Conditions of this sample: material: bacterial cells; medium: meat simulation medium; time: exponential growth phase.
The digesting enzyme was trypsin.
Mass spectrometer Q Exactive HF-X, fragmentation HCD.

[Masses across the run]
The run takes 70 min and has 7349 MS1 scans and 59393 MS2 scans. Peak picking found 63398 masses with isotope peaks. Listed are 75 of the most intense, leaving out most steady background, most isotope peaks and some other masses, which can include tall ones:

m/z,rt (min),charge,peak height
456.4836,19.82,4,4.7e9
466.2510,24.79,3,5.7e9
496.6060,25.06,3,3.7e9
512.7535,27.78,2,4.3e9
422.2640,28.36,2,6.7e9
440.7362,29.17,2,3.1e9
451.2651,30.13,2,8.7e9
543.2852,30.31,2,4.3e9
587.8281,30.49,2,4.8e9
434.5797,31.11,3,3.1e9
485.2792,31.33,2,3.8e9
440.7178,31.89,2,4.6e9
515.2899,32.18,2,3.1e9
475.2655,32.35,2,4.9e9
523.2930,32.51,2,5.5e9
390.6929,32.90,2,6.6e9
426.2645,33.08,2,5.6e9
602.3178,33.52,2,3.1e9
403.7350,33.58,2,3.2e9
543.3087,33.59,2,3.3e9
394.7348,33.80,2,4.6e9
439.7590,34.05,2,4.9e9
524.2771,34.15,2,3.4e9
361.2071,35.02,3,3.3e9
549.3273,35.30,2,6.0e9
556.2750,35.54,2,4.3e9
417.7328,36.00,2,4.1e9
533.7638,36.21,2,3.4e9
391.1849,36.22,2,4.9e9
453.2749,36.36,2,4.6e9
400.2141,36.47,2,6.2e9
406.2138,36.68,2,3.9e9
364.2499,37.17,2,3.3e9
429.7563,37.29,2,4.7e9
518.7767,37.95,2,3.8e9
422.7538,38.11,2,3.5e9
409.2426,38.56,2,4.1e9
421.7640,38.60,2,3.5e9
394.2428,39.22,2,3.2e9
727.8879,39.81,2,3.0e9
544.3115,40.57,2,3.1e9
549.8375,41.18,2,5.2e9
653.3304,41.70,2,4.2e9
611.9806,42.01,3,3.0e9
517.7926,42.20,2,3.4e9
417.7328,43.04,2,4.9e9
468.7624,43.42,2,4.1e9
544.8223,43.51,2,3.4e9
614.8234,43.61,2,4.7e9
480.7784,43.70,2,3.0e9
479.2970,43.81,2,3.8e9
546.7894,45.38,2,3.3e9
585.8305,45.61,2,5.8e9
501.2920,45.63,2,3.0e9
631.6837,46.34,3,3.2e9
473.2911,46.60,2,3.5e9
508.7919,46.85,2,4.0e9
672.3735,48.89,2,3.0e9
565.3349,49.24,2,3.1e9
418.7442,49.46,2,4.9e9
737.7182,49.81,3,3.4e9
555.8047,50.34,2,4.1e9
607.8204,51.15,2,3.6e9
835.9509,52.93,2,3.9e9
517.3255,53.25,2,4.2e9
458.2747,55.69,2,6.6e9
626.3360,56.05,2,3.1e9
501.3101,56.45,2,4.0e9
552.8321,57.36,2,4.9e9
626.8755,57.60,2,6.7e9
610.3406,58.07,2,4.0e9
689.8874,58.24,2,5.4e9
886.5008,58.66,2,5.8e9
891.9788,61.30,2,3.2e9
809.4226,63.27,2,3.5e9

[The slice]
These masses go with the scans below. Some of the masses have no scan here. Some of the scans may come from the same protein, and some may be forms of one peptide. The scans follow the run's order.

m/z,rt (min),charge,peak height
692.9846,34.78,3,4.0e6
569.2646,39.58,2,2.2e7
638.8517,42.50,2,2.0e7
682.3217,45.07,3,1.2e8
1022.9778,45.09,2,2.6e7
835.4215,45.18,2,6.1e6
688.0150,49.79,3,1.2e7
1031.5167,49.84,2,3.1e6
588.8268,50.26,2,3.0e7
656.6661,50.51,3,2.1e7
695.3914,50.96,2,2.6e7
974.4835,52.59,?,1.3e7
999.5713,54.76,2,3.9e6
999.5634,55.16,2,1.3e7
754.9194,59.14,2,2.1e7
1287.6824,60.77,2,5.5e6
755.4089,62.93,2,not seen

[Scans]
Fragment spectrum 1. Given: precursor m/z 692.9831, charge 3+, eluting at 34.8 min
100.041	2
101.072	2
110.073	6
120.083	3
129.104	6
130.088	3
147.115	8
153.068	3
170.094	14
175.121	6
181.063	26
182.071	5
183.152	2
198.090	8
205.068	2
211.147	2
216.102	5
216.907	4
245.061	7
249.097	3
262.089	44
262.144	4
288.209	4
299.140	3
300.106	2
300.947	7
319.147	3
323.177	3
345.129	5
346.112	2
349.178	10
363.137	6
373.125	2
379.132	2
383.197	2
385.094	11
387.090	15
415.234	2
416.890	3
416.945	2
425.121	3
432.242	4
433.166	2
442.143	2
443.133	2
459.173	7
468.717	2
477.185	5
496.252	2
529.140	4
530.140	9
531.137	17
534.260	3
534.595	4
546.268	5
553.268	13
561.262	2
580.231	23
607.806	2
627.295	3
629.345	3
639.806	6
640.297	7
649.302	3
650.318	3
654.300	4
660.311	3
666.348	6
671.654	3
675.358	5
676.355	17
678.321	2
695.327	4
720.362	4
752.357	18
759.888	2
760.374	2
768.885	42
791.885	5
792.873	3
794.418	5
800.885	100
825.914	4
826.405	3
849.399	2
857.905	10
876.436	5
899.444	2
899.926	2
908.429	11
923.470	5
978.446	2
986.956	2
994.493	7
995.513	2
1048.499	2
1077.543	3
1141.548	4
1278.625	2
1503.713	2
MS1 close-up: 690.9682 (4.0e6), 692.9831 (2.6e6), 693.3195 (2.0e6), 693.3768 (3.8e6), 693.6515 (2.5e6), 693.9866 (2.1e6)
Annotation: 147.115 -> y1 +K, 262.144 -> y2 +D, 349.178 -> y3 +S, 496.252 -> y4 +F, 553.268 -> y5 +G, 666.348 -> y6 +L, 794.418 -> y7 +Q, 923.470 -> y8 +E, 994.493 -> y9 +A, 1141.548 -> y10 +M[Oxidation], 639.806 -> y11 2+ +H, 1503.713 -> y13 +PQ, 752.357 -> y13 2+, 800.885 -> y14 2+ +P, 857.905 -> y15 2+ +N, 908.429 -> y16 2+ +T, 262.089 -> b2 +NM[Oxidation], 363.137 -> b3 +T, 477.185 -> b4 +N, 468.717 -> b8 2+, 129.104 -> y1-H2O, 130.088 -> y1-NH3, 1077.543 -> y10-CH4SO, 607.806 -> y11-CH4SO 2+, 695.327 -> y12-NH3 2+, 720.362 -> y13-CH4SO 2+, 768.885 -> y14-CH4SO 2+, 791.885 -> y14-H2O 2+, 825.914 -> y15-CH4SO 2+, 849.399 -> y15-NH3 2+, 876.436 -> y16-CH4SO 2+, 899.444 -> y16-H2O 2+, 899.926 -> y16-NH3 2+, 198.090 -> b2-CH4SO, 245.061 -> b2-NH3, 299.140 -> b3-CH4SO, 345.129 -> b3-H2O, 346.112 -> b3-NH3, 459.173 -> b4-H2O, 671.654 -> precursor-CH4SO 3+, 216.102 -> internal TN, 323.177 -> internal PPQ, 101.072 -> imm. Q, 110.073 -> imm. H, 120.083 -> imm. F
Candidate: NM[Oxidation]TNPPQHM[Oxidation]AEQLGFSDK (confident)

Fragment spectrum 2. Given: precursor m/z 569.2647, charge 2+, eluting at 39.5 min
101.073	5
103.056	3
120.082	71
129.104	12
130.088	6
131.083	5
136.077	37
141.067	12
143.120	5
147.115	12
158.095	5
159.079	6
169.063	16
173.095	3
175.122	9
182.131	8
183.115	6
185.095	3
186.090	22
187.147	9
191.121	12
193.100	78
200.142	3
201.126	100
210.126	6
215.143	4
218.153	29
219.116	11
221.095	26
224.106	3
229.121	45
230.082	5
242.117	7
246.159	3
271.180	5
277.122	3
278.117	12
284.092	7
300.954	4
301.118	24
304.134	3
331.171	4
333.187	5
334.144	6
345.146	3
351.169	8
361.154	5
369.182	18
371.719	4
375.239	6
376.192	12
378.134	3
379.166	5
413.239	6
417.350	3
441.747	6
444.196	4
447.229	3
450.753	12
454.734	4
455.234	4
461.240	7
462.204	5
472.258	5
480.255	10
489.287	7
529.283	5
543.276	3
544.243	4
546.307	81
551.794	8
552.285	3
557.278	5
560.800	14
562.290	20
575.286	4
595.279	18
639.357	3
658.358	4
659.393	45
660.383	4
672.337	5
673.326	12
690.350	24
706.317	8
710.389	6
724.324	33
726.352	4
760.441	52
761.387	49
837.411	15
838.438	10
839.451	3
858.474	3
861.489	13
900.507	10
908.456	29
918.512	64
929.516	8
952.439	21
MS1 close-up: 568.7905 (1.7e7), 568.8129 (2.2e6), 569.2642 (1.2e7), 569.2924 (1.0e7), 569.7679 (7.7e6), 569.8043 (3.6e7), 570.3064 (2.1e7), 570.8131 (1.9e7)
Annotation: 147.115 -> y1 +K, 218.153 -> y2 +A, 480.255 -> y4 +FD, 595.279 -> y5 +D, 724.324 -> y6 +E, 837.411 -> y7 +L, 952.439 -> y8 +D, 186.090 -> b2 +AN, 301.118 -> b3 +D, 129.104 -> y1-H2O, 130.088 -> y1-NH3, 200.142 -> y2-H2O, 201.126 -> y2-NH3, 706.317 -> y6-H2O, 169.063 -> b2-NH3, 284.092 -> b3-NH3, 158.095 -> a2, 334.144 -> internal FDA, 378.134 -> internal DFD, 120.082 -> imm. F
Candidate: ANDLEDFDAK (confident)
Probably co-isolated: DLFAQTNEAK (2+, m/z 568.79): 229.121 -> b2, 376.192 -> b3, 447.229 -> b4, 461.240 -> y4, 562.290 -> y5, 575.286 -> b5, 690.350 -> y6, 761.387 -> y7, 908.456 -> y8

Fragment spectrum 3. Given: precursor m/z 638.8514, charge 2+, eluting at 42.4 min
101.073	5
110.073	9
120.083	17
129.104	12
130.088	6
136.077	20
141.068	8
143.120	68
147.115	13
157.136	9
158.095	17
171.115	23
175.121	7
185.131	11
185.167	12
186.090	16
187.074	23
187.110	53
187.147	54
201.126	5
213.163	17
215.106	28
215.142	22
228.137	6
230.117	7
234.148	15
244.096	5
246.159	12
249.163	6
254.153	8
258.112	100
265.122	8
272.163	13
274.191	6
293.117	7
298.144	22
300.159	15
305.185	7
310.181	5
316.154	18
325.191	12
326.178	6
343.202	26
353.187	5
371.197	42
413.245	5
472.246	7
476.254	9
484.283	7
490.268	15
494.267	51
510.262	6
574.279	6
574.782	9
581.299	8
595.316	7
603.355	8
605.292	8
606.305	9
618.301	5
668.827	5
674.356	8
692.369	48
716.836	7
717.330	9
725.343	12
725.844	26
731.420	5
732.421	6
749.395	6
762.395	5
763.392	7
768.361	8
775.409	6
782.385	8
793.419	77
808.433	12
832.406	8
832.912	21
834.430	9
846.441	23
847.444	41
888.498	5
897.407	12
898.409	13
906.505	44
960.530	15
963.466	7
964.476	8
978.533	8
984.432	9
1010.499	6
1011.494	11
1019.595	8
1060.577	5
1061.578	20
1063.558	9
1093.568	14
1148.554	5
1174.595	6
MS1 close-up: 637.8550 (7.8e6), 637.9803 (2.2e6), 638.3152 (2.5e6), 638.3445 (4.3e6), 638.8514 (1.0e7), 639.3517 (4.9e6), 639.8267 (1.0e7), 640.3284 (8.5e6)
Annotation: 147.115 -> y1 +K, 234.148 -> y2 +S, 494.267 -> y4 +PY, 595.316 -> y5 +T, 692.369 -> y6 +P, 793.419 -> y7 +T, 906.505 -> y8 +I, 1019.595 -> y9 +L, 187.074 -> b2 +AD, 258.112 -> b3 +A, 371.197 -> b4 +L, 484.283 -> b5 +I, 129.104 -> y1-H2O, 130.088 -> y1-NH3, 476.254 -> y4-H2O, 674.356 -> y6-H2O, 775.409 -> y7-H2O, 888.498 -> y8-H2O, 353.187 -> b4-H2O, 230.117 -> a3, 343.202 -> a4, 300.159 -> internal DAL, 413.245 -> internal DALI, 136.077 -> imm. Y
Candidate: ADALITPTPYSK (confident)
Probably co-isolated: NADGINLAAEYK (2+, m/z 639.83): 186.090 -> b2, 310.181 -> y2, 510.262 -> y4, 581.299 -> y5, 808.433 -> y7, 978.533 -> y9, 1093.568 -> y10

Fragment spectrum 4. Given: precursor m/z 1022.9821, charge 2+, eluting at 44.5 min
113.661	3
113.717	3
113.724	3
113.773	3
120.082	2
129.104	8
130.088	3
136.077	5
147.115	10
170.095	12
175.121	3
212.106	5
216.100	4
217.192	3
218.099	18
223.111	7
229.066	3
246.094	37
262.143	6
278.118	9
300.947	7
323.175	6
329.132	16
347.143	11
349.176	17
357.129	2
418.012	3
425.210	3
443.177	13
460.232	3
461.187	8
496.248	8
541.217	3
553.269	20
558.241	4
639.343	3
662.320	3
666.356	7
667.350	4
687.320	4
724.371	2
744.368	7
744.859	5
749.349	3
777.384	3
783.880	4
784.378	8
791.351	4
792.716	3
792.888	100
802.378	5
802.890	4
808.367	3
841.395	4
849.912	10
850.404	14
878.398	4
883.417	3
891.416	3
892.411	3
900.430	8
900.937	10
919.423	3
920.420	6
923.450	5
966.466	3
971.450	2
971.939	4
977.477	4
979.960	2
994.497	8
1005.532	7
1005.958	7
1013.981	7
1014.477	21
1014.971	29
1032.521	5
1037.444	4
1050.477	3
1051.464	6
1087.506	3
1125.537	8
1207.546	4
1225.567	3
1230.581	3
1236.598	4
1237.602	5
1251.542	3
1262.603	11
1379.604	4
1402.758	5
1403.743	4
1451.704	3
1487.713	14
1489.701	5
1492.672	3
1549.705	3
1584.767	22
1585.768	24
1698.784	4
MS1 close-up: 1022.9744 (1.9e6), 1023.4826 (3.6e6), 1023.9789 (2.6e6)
Against scan 1, the neutral mass is about 31.98 Da lighter. Shared peaks include scan 1's y1, y2, y3, y4, y5, y6, y8 and y9.
Annotation: 147.115 -> y1 +K, 262.143 -> y2 +D, 349.176 -> y3 +S, 496.248 -> y4 +F, 553.269 -> y5 +G, 666.356 -> y6 +L, 923.450 -> y8 +EQ, 994.497 -> y9 +A, 1125.537 -> y10 +M, 1262.603 -> y11 +H, 1487.713 -> y13 +PQ, 744.368 -> y13 2+, 1584.767 -> y14 +P, 792.888 -> y14 2+, 849.912 -> y15 2+ +N, 900.430 -> y16 2+ +T, 246.094 -> b2 +NM, 347.143 -> b3 +T, 461.187 -> b4 +N, 558.241 -> b5 +P, 920.420 -> b8 +PQH, 1051.464 -> b9 +M, 1251.542 -> b11 +AE, 1379.604 -> b12 +Q, 1549.705 -> b14 +LG, 892.411 -> b16 2+ +FS, 129.104 -> y1-H2O, 130.088 -> y1-NH3, 777.384 -> y7-NH3, 977.477 -> y9-NH3, 687.320 -> y12-NH3 2+, 783.880 -> y14-H2O 2+, 784.378 -> y14-NH3 2+, 841.395 -> y15-NH3 2+, 229.066 -> b2-NH3, 329.132 -> b3-H2O, 443.177 -> b4-H2O, 541.217 -> b5-NH3, 218.099 -> a2, 1013.981 -> precursor-H2O 2+, 212.106 -> internal NP, 216.100 -> internal TN, 323.175 -> internal PPQ, 662.320 -> internal PPQHMA, 120.082 -> imm. F, 900.937 -> y16 2+ iso1, 1585.768 -> y14 iso1
Candidate: NMTNPPQHMAEQLGFSDK (confident)

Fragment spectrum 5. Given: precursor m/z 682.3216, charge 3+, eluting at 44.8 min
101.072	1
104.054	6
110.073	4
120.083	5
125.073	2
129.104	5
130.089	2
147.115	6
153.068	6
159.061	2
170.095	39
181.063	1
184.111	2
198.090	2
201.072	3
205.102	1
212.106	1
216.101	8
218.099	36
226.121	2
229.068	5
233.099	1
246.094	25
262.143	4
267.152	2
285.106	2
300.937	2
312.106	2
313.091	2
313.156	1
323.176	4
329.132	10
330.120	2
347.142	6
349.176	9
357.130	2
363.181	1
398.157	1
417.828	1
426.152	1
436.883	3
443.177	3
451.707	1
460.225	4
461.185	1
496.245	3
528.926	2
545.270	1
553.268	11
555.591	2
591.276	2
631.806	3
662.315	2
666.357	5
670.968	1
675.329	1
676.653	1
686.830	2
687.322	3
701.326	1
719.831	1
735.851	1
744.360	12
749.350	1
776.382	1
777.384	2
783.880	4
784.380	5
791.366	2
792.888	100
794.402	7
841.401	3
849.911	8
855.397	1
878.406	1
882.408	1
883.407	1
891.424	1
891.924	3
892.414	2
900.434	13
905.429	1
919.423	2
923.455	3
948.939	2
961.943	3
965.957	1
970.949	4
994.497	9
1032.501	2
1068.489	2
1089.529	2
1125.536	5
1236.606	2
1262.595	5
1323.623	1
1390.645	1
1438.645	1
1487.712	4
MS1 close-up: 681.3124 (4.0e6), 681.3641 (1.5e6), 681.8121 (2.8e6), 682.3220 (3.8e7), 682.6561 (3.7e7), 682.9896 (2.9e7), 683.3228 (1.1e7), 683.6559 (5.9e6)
Same neutral mass as scan 4, in a different charge state and at about the same time. Shared peaks include scan 4's y9, y10, y11, y13, y13 2+, y14 2+, y15 2+ and y16 2+.
Annotation: 147.115 -> y1 +K, 262.143 -> y2 +D, 349.176 -> y3 +S, 496.245 -> y4 +F, 553.268 -> y5 +G, 666.357 -> y6 +L, 923.455 -> y8 +EQ, 994.497 -> y9 +A, 1125.536 -> y10 +M, 1262.595 -> y11 +H, 631.806 -> y11 2+, 1390.645 -> y12 +Q, 1487.712 -> y13 +P, 744.360 -> y13 2+, 792.888 -> y14 2+ +P, 849.911 -> y15 2+ +N, 900.434 -> y16 2+ +T, 965.957 -> y17 2+ +M, 246.094 -> b2 +NM, 347.142 -> b3 +T, 461.185 -> b4 +N, 892.414 -> b16 2+, 129.104 -> y1-H2O, 130.089 -> y1-NH3, 777.384 -> y7-NH3, 686.830 -> y12-H2O 2+, 687.322 -> y12-NH3 2+, 735.851 -> y13-NH3 2+, 783.880 -> y14-H2O 2+, 784.380 -> y14-NH3 2+, 841.401 -> y15-NH3 2+, 891.424 -> y16-H2O 2+, 891.924 -> y16-NH3 2+, 229.068 -> b2-NH3, 329.132 -> b3-H2O, 330.120 -> b3-NH3, 443.177 -> b4-H2O, 451.707 -> b8-H2O 2+, 883.407 -> b16-H2O 2+, 218.099 -> a2, 676.653 -> precursor-NH3 3+, 184.111 -> internal NP-CO, 198.090 -> internal TN-H2O, 205.102 -> internal MT-CO, 212.106 -> internal NP, 216.101 -> internal TN, 226.121 -> internal PQ, 233.099 -> internal MT, 313.156 -> internal TNP, 323.176 -> internal PPQ, 363.181 -> internal PQH, 591.276 -> internal PPQHM, 662.315 -> internal PPQHMA, 101.072 -> imm. Q, 104.054 -> imm. M, 110.073 -> imm. H, 120.083 -> imm. F
Candidate: NMTNPPQHMAEQLGFSDK (confident)

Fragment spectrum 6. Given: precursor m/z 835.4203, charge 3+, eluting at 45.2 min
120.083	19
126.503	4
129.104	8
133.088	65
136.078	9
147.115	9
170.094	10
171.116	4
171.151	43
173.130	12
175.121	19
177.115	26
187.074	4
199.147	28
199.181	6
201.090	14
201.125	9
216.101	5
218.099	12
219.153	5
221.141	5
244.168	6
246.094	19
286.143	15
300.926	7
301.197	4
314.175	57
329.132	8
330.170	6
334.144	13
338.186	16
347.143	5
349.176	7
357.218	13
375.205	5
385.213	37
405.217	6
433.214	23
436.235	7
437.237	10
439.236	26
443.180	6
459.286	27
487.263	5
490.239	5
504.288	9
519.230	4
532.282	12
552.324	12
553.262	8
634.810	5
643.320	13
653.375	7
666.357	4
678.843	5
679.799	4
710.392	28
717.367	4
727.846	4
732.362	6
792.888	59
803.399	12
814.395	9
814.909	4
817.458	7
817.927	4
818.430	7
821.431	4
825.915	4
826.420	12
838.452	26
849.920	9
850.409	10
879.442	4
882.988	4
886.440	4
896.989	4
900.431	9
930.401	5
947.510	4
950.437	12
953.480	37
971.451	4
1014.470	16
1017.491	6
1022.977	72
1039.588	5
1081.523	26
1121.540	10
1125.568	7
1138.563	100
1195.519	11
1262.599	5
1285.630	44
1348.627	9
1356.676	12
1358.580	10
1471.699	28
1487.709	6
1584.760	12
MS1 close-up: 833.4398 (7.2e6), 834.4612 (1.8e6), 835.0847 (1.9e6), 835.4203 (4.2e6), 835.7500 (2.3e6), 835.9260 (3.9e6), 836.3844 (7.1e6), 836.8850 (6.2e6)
Annotation: none
Candidate: unknown

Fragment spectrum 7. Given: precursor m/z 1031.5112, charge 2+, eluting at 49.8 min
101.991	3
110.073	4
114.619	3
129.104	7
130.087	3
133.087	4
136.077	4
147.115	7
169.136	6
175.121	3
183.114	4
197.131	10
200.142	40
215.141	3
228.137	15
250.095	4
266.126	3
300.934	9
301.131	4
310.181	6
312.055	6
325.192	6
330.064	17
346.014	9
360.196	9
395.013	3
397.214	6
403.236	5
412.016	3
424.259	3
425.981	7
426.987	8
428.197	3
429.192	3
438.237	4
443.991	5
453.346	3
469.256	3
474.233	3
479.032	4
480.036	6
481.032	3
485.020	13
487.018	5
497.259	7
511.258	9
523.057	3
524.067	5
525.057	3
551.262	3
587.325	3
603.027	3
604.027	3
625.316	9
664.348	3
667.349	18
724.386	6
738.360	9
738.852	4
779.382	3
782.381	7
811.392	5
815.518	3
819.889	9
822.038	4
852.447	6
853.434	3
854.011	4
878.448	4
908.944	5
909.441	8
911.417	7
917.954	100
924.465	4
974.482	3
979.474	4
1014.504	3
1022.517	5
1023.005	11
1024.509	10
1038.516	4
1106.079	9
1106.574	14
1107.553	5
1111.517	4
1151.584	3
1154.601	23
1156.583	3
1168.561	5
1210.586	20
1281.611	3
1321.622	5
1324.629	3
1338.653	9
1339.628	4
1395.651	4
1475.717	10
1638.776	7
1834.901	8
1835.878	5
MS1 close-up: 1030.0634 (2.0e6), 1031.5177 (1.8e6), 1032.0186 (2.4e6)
Annotation: 147.115 -> y1 +K, 310.181 -> y2 +Y, 397.214 -> y3 +S, 511.258 -> y4 +N, 667.349 -> y6 +GV, 782.381 -> y7 +D, 911.417 -> y8 +E, 1024.509 -> y9 +L, 1210.586 -> y10 +W, 1338.653 -> y11 +Q, 1475.717 -> y12 +H, 738.360 -> y12 2+, 1638.776 -> y13 +Y, 819.889 -> y13 2+, 1834.901 -> y15 +PV, 917.954 -> y15 2+, 228.137 -> b2 +NI, 325.192 -> b3 +P, 424.259 -> b4 +V, 587.325 -> b5 +Y, 724.386 -> b6 +H, 852.447 -> b7 +Q, 1038.516 -> b8 +W, 129.104 -> y1-H2O, 130.087 -> y1-NH3, 1321.622 -> y11-NH3, 908.944 -> y15-H2O 2+, 909.441 -> y15-NH3 2+, 200.142 -> a2, 1022.517 -> precursor-H2O 2+, 1023.005 -> precursor-NH3 2+, 169.136 -> internal PV-CO, 197.131 -> internal PV, 301.131 -> internal YH, 360.196 -> internal PVY, 429.192 -> internal YHQ, 497.259 -> internal PVYH, 625.316 -> internal PVYHQ, 110.073 -> imm. H, 136.077 -> imm. Y
Candidate: NIPVYHQWLEDGVNSYK (fairly confident)

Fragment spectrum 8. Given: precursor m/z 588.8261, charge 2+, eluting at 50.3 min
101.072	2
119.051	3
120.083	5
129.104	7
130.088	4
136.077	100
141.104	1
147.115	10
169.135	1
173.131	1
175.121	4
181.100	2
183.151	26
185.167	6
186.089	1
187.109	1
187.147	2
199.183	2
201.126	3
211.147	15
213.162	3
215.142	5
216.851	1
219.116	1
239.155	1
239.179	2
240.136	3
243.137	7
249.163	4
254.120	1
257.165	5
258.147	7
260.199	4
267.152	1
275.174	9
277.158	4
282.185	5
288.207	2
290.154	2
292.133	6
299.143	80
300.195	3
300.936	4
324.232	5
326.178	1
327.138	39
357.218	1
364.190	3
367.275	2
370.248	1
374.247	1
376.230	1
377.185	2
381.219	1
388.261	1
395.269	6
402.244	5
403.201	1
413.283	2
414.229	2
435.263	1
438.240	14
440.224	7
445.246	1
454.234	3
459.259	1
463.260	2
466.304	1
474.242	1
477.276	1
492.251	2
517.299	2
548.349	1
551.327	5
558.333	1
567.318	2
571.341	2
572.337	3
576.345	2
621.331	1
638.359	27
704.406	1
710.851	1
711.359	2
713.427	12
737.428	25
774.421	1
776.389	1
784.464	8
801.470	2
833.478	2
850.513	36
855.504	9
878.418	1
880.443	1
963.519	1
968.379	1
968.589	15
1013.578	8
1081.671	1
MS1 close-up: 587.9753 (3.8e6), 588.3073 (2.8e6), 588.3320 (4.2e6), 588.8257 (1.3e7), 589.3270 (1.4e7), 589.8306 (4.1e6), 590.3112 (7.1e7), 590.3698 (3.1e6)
Annotation: 147.115 -> y1 +K, 275.174 -> y2 +Q, 438.240 -> y3 +Y, 551.327 -> y4 +L, 638.359 -> y5 +S, 737.428 -> y6 +V, 850.513 -> y7 +L, 1013.578 -> y8 +Y, 327.138 -> b2 +YY, 440.224 -> b3 +L, 129.104 -> y1-H2O, 130.088 -> y1-NH3, 257.165 -> y2-H2O, 258.147 -> y2-NH3, 621.331 -> y5-NH3, 299.143 -> a2, 173.131 -> internal SL-CO, 185.167 -> internal LV-CO, 187.109 -> internal VS, 201.126 -> internal SL, 213.162 -> internal LV, 249.163 -> internal YL-CO, 277.158 -> internal YL, 282.185 -> internal LVS-H2O, 292.133 -> internal YQ, 300.195 -> internal LVS, 364.190 -> internal SLY, 376.230 -> internal YLV, 413.283 -> internal LVSL, 463.260 -> internal YLVS, 492.251 -> internal SLYQ, 101.072 -> imm. Q, 136.077 -> imm. Y
Candidate: YYLVSLYQK (confident)

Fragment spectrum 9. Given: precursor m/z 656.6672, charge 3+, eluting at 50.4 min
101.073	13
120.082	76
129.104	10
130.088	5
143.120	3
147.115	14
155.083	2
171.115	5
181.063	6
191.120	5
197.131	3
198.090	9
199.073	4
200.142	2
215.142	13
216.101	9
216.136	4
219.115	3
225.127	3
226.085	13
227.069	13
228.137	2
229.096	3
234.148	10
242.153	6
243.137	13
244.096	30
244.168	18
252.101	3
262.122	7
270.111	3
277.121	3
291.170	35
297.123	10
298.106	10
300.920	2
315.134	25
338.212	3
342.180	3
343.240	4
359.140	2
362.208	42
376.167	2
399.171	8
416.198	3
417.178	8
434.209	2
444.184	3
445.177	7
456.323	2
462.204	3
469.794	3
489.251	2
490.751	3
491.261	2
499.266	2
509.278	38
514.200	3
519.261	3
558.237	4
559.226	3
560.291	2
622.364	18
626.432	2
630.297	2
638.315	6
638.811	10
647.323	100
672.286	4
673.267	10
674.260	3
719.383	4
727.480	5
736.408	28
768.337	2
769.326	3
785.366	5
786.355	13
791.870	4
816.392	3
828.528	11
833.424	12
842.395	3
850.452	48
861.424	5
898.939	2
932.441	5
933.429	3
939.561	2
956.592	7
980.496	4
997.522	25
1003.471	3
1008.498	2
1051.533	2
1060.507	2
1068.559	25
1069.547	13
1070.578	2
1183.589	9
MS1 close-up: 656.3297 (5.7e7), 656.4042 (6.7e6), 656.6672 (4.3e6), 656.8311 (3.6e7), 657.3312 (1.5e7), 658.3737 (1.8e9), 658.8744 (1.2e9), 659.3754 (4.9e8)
Annotation: none
Candidate: unassigned

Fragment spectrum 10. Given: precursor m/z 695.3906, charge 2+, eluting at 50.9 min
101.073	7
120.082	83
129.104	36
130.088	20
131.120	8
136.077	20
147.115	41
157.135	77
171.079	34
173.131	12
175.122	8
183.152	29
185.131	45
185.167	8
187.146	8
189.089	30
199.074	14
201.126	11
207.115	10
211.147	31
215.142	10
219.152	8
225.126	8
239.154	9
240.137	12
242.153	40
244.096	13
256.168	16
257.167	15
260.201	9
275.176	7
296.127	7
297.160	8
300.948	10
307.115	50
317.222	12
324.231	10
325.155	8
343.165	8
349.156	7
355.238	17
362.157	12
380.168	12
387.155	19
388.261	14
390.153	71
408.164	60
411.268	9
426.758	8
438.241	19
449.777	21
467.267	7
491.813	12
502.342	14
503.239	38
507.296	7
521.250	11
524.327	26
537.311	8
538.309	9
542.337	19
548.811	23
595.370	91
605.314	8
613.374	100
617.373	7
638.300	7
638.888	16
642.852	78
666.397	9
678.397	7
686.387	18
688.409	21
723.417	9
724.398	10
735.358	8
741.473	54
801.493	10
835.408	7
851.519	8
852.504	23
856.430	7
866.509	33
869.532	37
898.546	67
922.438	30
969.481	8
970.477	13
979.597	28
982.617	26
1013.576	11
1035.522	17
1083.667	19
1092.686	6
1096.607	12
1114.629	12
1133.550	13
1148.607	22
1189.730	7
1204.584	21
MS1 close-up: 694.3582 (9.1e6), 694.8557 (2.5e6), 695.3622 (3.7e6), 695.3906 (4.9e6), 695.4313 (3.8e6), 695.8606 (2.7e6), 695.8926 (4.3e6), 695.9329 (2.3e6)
Annotation: 147.115 -> y1 +K, 260.201 -> y2 +L, 317.222 -> y3 +G, 388.261 -> y4 +A, 613.374 -> y6 +PQ, 741.473 -> y7 +K, 869.532 -> y8 +Q, 982.617 -> y9 +L, 491.813 -> y9 2+, 1083.667 -> y10 +T, 542.337 -> y10 2+, 307.115 -> b2 +[Formyl]-MF, 408.164 -> b3 +T, 521.250 -> b4 +L, 129.104 -> y1-H2O, 130.088 -> y1-NH3, 852.504 -> y8-NH3, 426.758 -> y8-NH3 2+, 390.153 -> b3-H2O, 503.239 -> b4-H2O, 380.168 -> a3, 686.387 -> precursor-H2O 2+, 242.153 -> internal AGL, 297.160 -> internal PQA, 467.267 -> internal PQAGL, 101.073 -> imm. Q, 120.082 -> imm. F
Candidate: [Formyl]-MFTLQKPQAGLK (fairly confident)

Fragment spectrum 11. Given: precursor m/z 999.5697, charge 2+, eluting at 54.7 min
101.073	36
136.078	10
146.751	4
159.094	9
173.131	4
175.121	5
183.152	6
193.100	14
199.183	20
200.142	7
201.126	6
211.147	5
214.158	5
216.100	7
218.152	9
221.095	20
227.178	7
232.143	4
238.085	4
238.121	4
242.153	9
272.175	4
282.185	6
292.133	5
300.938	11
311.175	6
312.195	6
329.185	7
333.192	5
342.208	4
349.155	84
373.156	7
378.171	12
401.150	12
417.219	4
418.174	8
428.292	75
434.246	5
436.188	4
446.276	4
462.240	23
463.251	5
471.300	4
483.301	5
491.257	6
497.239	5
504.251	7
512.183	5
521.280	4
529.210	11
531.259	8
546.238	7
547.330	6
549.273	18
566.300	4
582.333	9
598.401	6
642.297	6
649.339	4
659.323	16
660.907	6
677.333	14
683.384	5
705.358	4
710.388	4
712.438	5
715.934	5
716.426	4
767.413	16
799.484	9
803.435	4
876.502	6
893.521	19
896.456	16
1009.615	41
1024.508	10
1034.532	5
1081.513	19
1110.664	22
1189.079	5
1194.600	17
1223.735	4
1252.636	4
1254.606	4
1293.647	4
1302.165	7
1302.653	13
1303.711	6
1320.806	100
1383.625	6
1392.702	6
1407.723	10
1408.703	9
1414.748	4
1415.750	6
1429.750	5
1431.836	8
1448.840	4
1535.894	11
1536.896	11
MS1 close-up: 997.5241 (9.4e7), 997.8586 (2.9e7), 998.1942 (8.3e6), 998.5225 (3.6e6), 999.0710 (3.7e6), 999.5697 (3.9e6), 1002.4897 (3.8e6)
Annotation: 218.152 -> y2 +AK, 428.292 -> y4 +PL, 598.401 -> y6 +GI, 712.438 -> y7 +N, 799.484 -> y8 +S, 1009.615 -> y10 +PI, 1110.664 -> y11 +T, 1320.806 -> y13 +PI, 660.907 -> y13 2+, 1535.894 -> y15 +SQ, 221.095 -> b2 +GY, 349.155 -> b3 +Q, 462.240 -> b4 +L, 549.273 -> b5 +S, 677.333 -> b6 +Q, 200.142 -> y2-H2O, 201.126 -> y2-NH3, 1431.836 -> y14-NH3, 715.934 -> y14-H2O 2+, 716.426 -> y14-NH3 2+, 531.259 -> b5-H2O, 659.323 -> b6-H2O, 193.100 -> a2, 434.246 -> a4, 521.280 -> a5, 649.339 -> a6, 183.152 -> internal PI-CO, 211.147 -> internal PI, 214.158 -> internal QL-CO, 216.100 -> internal SQ, 242.153 -> internal QL, 282.185 -> internal PLA, 292.133 -> internal YQ, 311.175 -> internal QLS-H2O, 312.195 -> internal PIT, 329.185 -> internal QLS, 582.333 -> internal PISNGI, 101.073 -> imm. Q, 136.078 -> imm. Y, 1536.896 -> y15 iso1
Candidate: GYQLSQPITPISNGIPLAK as its M+1 isotope (confident)

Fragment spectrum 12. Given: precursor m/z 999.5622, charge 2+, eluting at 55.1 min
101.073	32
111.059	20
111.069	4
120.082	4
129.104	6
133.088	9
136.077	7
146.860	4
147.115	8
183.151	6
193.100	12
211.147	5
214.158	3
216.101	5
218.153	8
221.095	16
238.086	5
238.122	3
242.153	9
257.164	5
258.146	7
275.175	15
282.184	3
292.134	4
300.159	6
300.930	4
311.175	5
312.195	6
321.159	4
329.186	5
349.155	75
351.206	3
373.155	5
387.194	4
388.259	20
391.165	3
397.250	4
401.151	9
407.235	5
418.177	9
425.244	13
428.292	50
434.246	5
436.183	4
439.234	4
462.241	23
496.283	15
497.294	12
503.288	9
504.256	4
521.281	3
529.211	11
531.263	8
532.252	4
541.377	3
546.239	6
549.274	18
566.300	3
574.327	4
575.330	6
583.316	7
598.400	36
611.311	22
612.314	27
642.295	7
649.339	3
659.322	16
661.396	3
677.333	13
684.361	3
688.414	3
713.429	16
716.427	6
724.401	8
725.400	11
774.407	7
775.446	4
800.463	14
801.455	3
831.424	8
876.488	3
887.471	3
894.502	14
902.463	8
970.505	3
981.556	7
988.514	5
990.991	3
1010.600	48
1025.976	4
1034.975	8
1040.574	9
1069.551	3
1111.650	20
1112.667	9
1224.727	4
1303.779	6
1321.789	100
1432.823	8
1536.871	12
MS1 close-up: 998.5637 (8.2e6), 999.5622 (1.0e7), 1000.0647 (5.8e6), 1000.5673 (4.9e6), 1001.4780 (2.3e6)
Annotation: 147.115 -> y1 +K, 218.153 -> y2 +A, 428.292 -> y4 +PL, 541.377 -> y5 +I, 598.400 -> y6 +G, 713.429 -> y7 +N[Deamidated], 800.463 -> y8 +S, 1010.600 -> y10 +PI, 1111.650 -> y11 +T, 1224.727 -> y12 +I, 1321.789 -> y13 +P, 661.396 -> y13 2+, 1536.871 -> y15 +SQ, 221.095 -> b2 +GY, 349.155 -> b3 +Q, 462.241 -> b4 +L, 549.274 -> b5 +S, 677.333 -> b6 +Q, 887.471 -> b8 +PI, 988.514 -> b9 +T, 129.104 -> y1-H2O, 497.294 -> y10-NH3 2+, 1303.779 -> y13-H2O, 1432.823 -> y14-NH3, 716.427 -> y14-H2O 2+, 531.263 -> b5-H2O, 532.252 -> b5-NH3, 659.322 -> b6-H2O, 970.505 -> b9-H2O, 193.100 -> a2, 321.159 -> a3, 434.246 -> a4, 521.281 -> a5, 649.339 -> a6, 183.151 -> internal PI-CO, 211.147 -> internal PI, 214.158 -> internal QL-CO, 216.101 -> internal SQ, 242.153 -> internal QL, 282.184 -> internal PLA, 292.134 -> internal YQ, 311.175 -> internal QLS-H2O, 312.195 -> internal PIT, 329.186 -> internal QLS, 583.316 -> internal PISN[Deamidated]GI, 101.073 -> imm. Q, 136.077 -> imm. Y
Candidate: GYQLSQPITPISN[Deamidated]GIPLAK (confident)

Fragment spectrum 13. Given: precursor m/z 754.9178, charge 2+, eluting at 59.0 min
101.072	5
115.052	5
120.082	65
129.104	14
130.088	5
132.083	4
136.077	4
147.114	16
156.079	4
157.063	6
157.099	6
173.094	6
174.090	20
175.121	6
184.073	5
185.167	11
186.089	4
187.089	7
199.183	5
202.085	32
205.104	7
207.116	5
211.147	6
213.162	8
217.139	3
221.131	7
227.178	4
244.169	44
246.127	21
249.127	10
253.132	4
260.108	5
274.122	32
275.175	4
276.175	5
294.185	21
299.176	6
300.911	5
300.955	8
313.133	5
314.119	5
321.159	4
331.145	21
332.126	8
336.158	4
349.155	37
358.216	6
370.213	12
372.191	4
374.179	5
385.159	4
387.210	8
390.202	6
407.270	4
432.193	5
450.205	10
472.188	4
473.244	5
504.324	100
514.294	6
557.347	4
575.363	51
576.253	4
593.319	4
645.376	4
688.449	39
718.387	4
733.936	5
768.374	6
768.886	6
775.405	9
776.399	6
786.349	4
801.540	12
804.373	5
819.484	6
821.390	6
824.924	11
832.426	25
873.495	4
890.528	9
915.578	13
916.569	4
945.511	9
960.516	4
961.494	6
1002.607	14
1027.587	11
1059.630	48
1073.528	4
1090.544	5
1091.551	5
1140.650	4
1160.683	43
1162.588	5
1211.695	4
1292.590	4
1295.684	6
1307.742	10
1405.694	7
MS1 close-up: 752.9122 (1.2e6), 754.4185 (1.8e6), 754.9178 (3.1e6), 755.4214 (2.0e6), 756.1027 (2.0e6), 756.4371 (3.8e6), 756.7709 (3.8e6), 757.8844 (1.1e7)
Annotation: 147.114 -> y1 +K, 294.185 -> y2 +F, 407.270 -> y3 +L, 504.324 -> y4 +P, 575.363 -> y5 +A, 688.449 -> y6 +I, 801.540 -> y7 +I, 915.578 -> y8 +N, 1002.607 -> y9 +S, 1059.630 -> y10 +G, 1160.683 -> y11 +T, 1307.742 -> y12 +F, 202.085 -> b2 +NS, 349.155 -> b3 +F, 450.205 -> b4 +T, 821.390 -> b8, 129.104 -> y1-H2O, 130.088 -> y1-NH3, 276.175 -> y2-H2O, 645.376 -> y12-H2O 2+, 184.073 -> b2-H2O, 331.145 -> b3-H2O, 332.126 -> b3-NH3, 432.193 -> b4-H2O, 576.253 -> b6-H2O, 174.090 -> a2, 321.159 -> a3, 199.183 -> internal II-CO, 211.147 -> internal PL, 221.131 -> internal FT-CO, 227.178 -> internal II, 249.127 -> internal FT, 336.158 -> internal SFT, 358.216 -> internal PLF, 372.191 -> internal GSNI, 120.082 -> imm. F
Candidate: NSFTGSNIIAPLFK (confident)

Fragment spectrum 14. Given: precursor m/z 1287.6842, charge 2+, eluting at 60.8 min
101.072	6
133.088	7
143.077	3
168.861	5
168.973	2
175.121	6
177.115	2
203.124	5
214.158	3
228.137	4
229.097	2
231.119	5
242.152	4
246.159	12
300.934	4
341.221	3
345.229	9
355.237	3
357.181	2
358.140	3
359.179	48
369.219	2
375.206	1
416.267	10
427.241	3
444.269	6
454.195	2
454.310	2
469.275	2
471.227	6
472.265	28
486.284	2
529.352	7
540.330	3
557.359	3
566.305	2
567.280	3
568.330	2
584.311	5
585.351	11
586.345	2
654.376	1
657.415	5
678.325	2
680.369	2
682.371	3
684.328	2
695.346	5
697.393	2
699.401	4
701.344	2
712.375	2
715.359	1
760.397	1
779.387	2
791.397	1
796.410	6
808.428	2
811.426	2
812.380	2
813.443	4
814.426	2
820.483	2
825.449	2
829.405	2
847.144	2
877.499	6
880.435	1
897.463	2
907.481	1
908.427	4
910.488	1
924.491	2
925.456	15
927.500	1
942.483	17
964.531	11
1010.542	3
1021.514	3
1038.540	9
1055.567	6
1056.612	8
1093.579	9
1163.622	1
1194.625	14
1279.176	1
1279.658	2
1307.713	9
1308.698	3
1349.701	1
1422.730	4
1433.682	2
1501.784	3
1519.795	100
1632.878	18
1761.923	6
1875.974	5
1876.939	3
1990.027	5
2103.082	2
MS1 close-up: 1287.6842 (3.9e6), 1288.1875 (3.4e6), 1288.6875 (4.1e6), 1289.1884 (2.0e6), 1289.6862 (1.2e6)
Annotation: 175.121 -> y1 +R, 246.159 -> y2 +A, 345.229 -> y3 +V, 416.267 -> y4 +A, 529.352 -> y5 +L, 657.415 -> y6 +Q, 820.483 -> y7 +Y, 877.499 -> y8 +G, 964.531 -> y9 +S, 1093.579 -> y10 +E, 1194.625 -> y11 +T, 1307.713 -> y12 +L, 1422.730 -> y13 +D, 1519.795 -> y14 +P, 760.397 -> y14 2+, 1632.878 -> y15 +L, 1761.923 -> y16 +E, 1875.974 -> y17 +N, 1990.027 -> y18 +N, 2103.082 -> y19 +L, 231.119 -> b2 +MV, 359.179 -> b3 +Q, 472.265 -> b4 +I, 585.351 -> b5 +L, 699.401 -> b6 +N, 813.443 -> b7 +N, 942.483 -> b8 +E, 1055.567 -> b9 +L, 1501.784 -> y14-H2O, 808.428 -> y15-NH3 2+, 1163.622 -> y21-H2O 2+, 682.371 -> b6-NH3, 796.410 -> b7-NH3, 925.456 -> b8-NH3, 1038.540 -> b9-NH3, 203.124 -> a2, 444.269 -> a4, 557.359 -> a5, 1279.176 -> precursor-NH3 2+, 214.158 -> internal QI-CO, 228.137 -> internal VQ, 229.097 -> internal NN, 242.152 -> internal QI, 341.221 -> internal VQI, 355.237 -> internal QIL, 357.181 -> internal NEL, 358.140 -> internal NNE, 454.310 -> internal VQIL, 471.227 -> internal LNNE, 101.072 -> imm. Q
Candidate: MVQILNNELPDLTESGYQLAVAR (confident)

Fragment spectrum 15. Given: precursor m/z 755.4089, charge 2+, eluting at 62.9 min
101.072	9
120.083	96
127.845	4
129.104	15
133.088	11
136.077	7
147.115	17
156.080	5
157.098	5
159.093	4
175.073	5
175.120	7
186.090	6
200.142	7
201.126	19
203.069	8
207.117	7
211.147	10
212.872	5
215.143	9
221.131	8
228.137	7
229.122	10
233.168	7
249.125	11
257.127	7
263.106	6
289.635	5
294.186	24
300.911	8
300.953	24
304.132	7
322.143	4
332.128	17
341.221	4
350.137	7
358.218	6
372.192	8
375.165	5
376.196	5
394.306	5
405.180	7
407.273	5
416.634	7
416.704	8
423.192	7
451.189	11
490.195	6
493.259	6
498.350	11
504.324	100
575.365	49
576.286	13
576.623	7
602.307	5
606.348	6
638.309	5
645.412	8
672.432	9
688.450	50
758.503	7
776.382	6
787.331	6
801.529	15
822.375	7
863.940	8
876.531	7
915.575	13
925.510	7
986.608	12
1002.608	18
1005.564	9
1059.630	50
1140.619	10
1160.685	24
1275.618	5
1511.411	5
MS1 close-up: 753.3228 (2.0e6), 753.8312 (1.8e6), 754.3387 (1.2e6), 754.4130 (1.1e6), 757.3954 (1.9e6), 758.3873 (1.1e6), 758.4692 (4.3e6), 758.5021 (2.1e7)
Relative to scan 13, the neutral mass is about 0.98 Da heavier. Shared peaks include that scan's y4, y5, y6, y7, y8, y9, y10 and y11. Shifted by that mass: that scan's b2 to 203.069, b3 to 350.137, b4 to 451.189, b8 to 822.375.
Annotation: 147.115 -> y1 +K, 294.186 -> y2 +F, 407.273 -> y3 +L, 504.324 -> y4 +P, 575.365 -> y5 +A, 688.450 -> y6 +I, 801.529 -> y7 +I, 915.575 -> y8 +N, 1002.608 -> y9 +S, 1059.630 -> y10 +G, 1160.685 -> y11 +T, 203.069 -> b2 +N[Deamidated]S, 350.137 -> b3 +F, 451.189 -> b4 +T, 822.375 -> b8, 129.104 -> y1-H2O, 332.128 -> b3-H2O, 490.195 -> b5-H2O, 175.073 -> a2, 322.143 -> a3, 423.192 -> a4, 200.142 -> internal NI-CO, 211.147 -> internal PL, 221.131 -> internal FT-CO, 228.137 -> internal NI, 249.125 -> internal FT, 341.221 -> internal NII, 358.218 -> internal PLF, 372.192 -> internal GSNI, 120.083 -> imm. F
Candidate: N[Deamidated]SFTGSNIIAPLFK (confident)

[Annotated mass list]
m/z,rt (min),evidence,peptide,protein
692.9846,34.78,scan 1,NM[Oxidation]TNPPQHM[Oxidation]AEQLGFSDK,DUF1440 domain-containing protein (A0ABM9V4Z8)
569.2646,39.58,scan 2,ANDLEDFDAK,Glycosyltransferase (A0A9Q3XUG3)
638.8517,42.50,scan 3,ADALITPTPYSK,Glycosyltransferase (A0A9Q3XUG3)
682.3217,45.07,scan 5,NMTNPPQHMAEQLGFSDK,DUF1440 domain-containing protein (A0ABM9V4Z8)
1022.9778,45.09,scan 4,NMTNPPQHMAEQLGFSDK,DUF1440 domain-containing protein (A0ABM9V4Z8)
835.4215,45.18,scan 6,unknown,-
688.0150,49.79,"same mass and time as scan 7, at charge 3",NIPVYHQWLEDGVNSYK,Glycosyltransferase (A0A9Q3XUG3)
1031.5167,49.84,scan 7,NIPVYHQWLEDGVNSYK,Glycosyltransferase (A0A9Q3XUG3)
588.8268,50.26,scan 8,YYLVSLYQK,Glycosyltransferase (A0A9Q3XUG3)
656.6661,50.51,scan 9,unknown,-
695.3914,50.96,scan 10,[Formyl]-MFTLQKPQAGLK,DUF1440 domain-containing protein (A0ABM9V4Z8)
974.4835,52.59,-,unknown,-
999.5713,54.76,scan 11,GYQLSQPITPISNGIPLAK as its M+1 isotope,Glycosyltransferase (A0A9Q3XUG3)
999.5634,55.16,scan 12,GYQLSQPITPISN[Deamidated]GIPLAK,Glycosyltransferase (A0A9Q3XUG3)
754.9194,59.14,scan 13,NSFTGSNIIAPLFK,Glycosyltransferase (A0A9Q3XUG3)
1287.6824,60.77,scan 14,MVQILNNELPDLTESGYQLAVAR,Glycosyltransferase (A0A9Q3XUG3)
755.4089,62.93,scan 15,N[Deamidated]SFTGSNIIAPLFK,Glycosyltransferase (A0A9Q3XUG3)

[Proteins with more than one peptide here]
- Scans 1, 4, 5 and 10: 2 peptides of DUF1440 domain-containing protein (C122C_0005, A0ABM9V4Z8). These scans cover residues 1-12 and 48-65 of its 179 residues.
- Scans 2, 3, 7, 8, 11, 12, 13, 14 and 15: 7 peptides of Glycosyltransferase (C122C_0975, A0A9Q3XUG3). These scans cover residues 84-118, 123-141 and 267-316 of its 335 residues.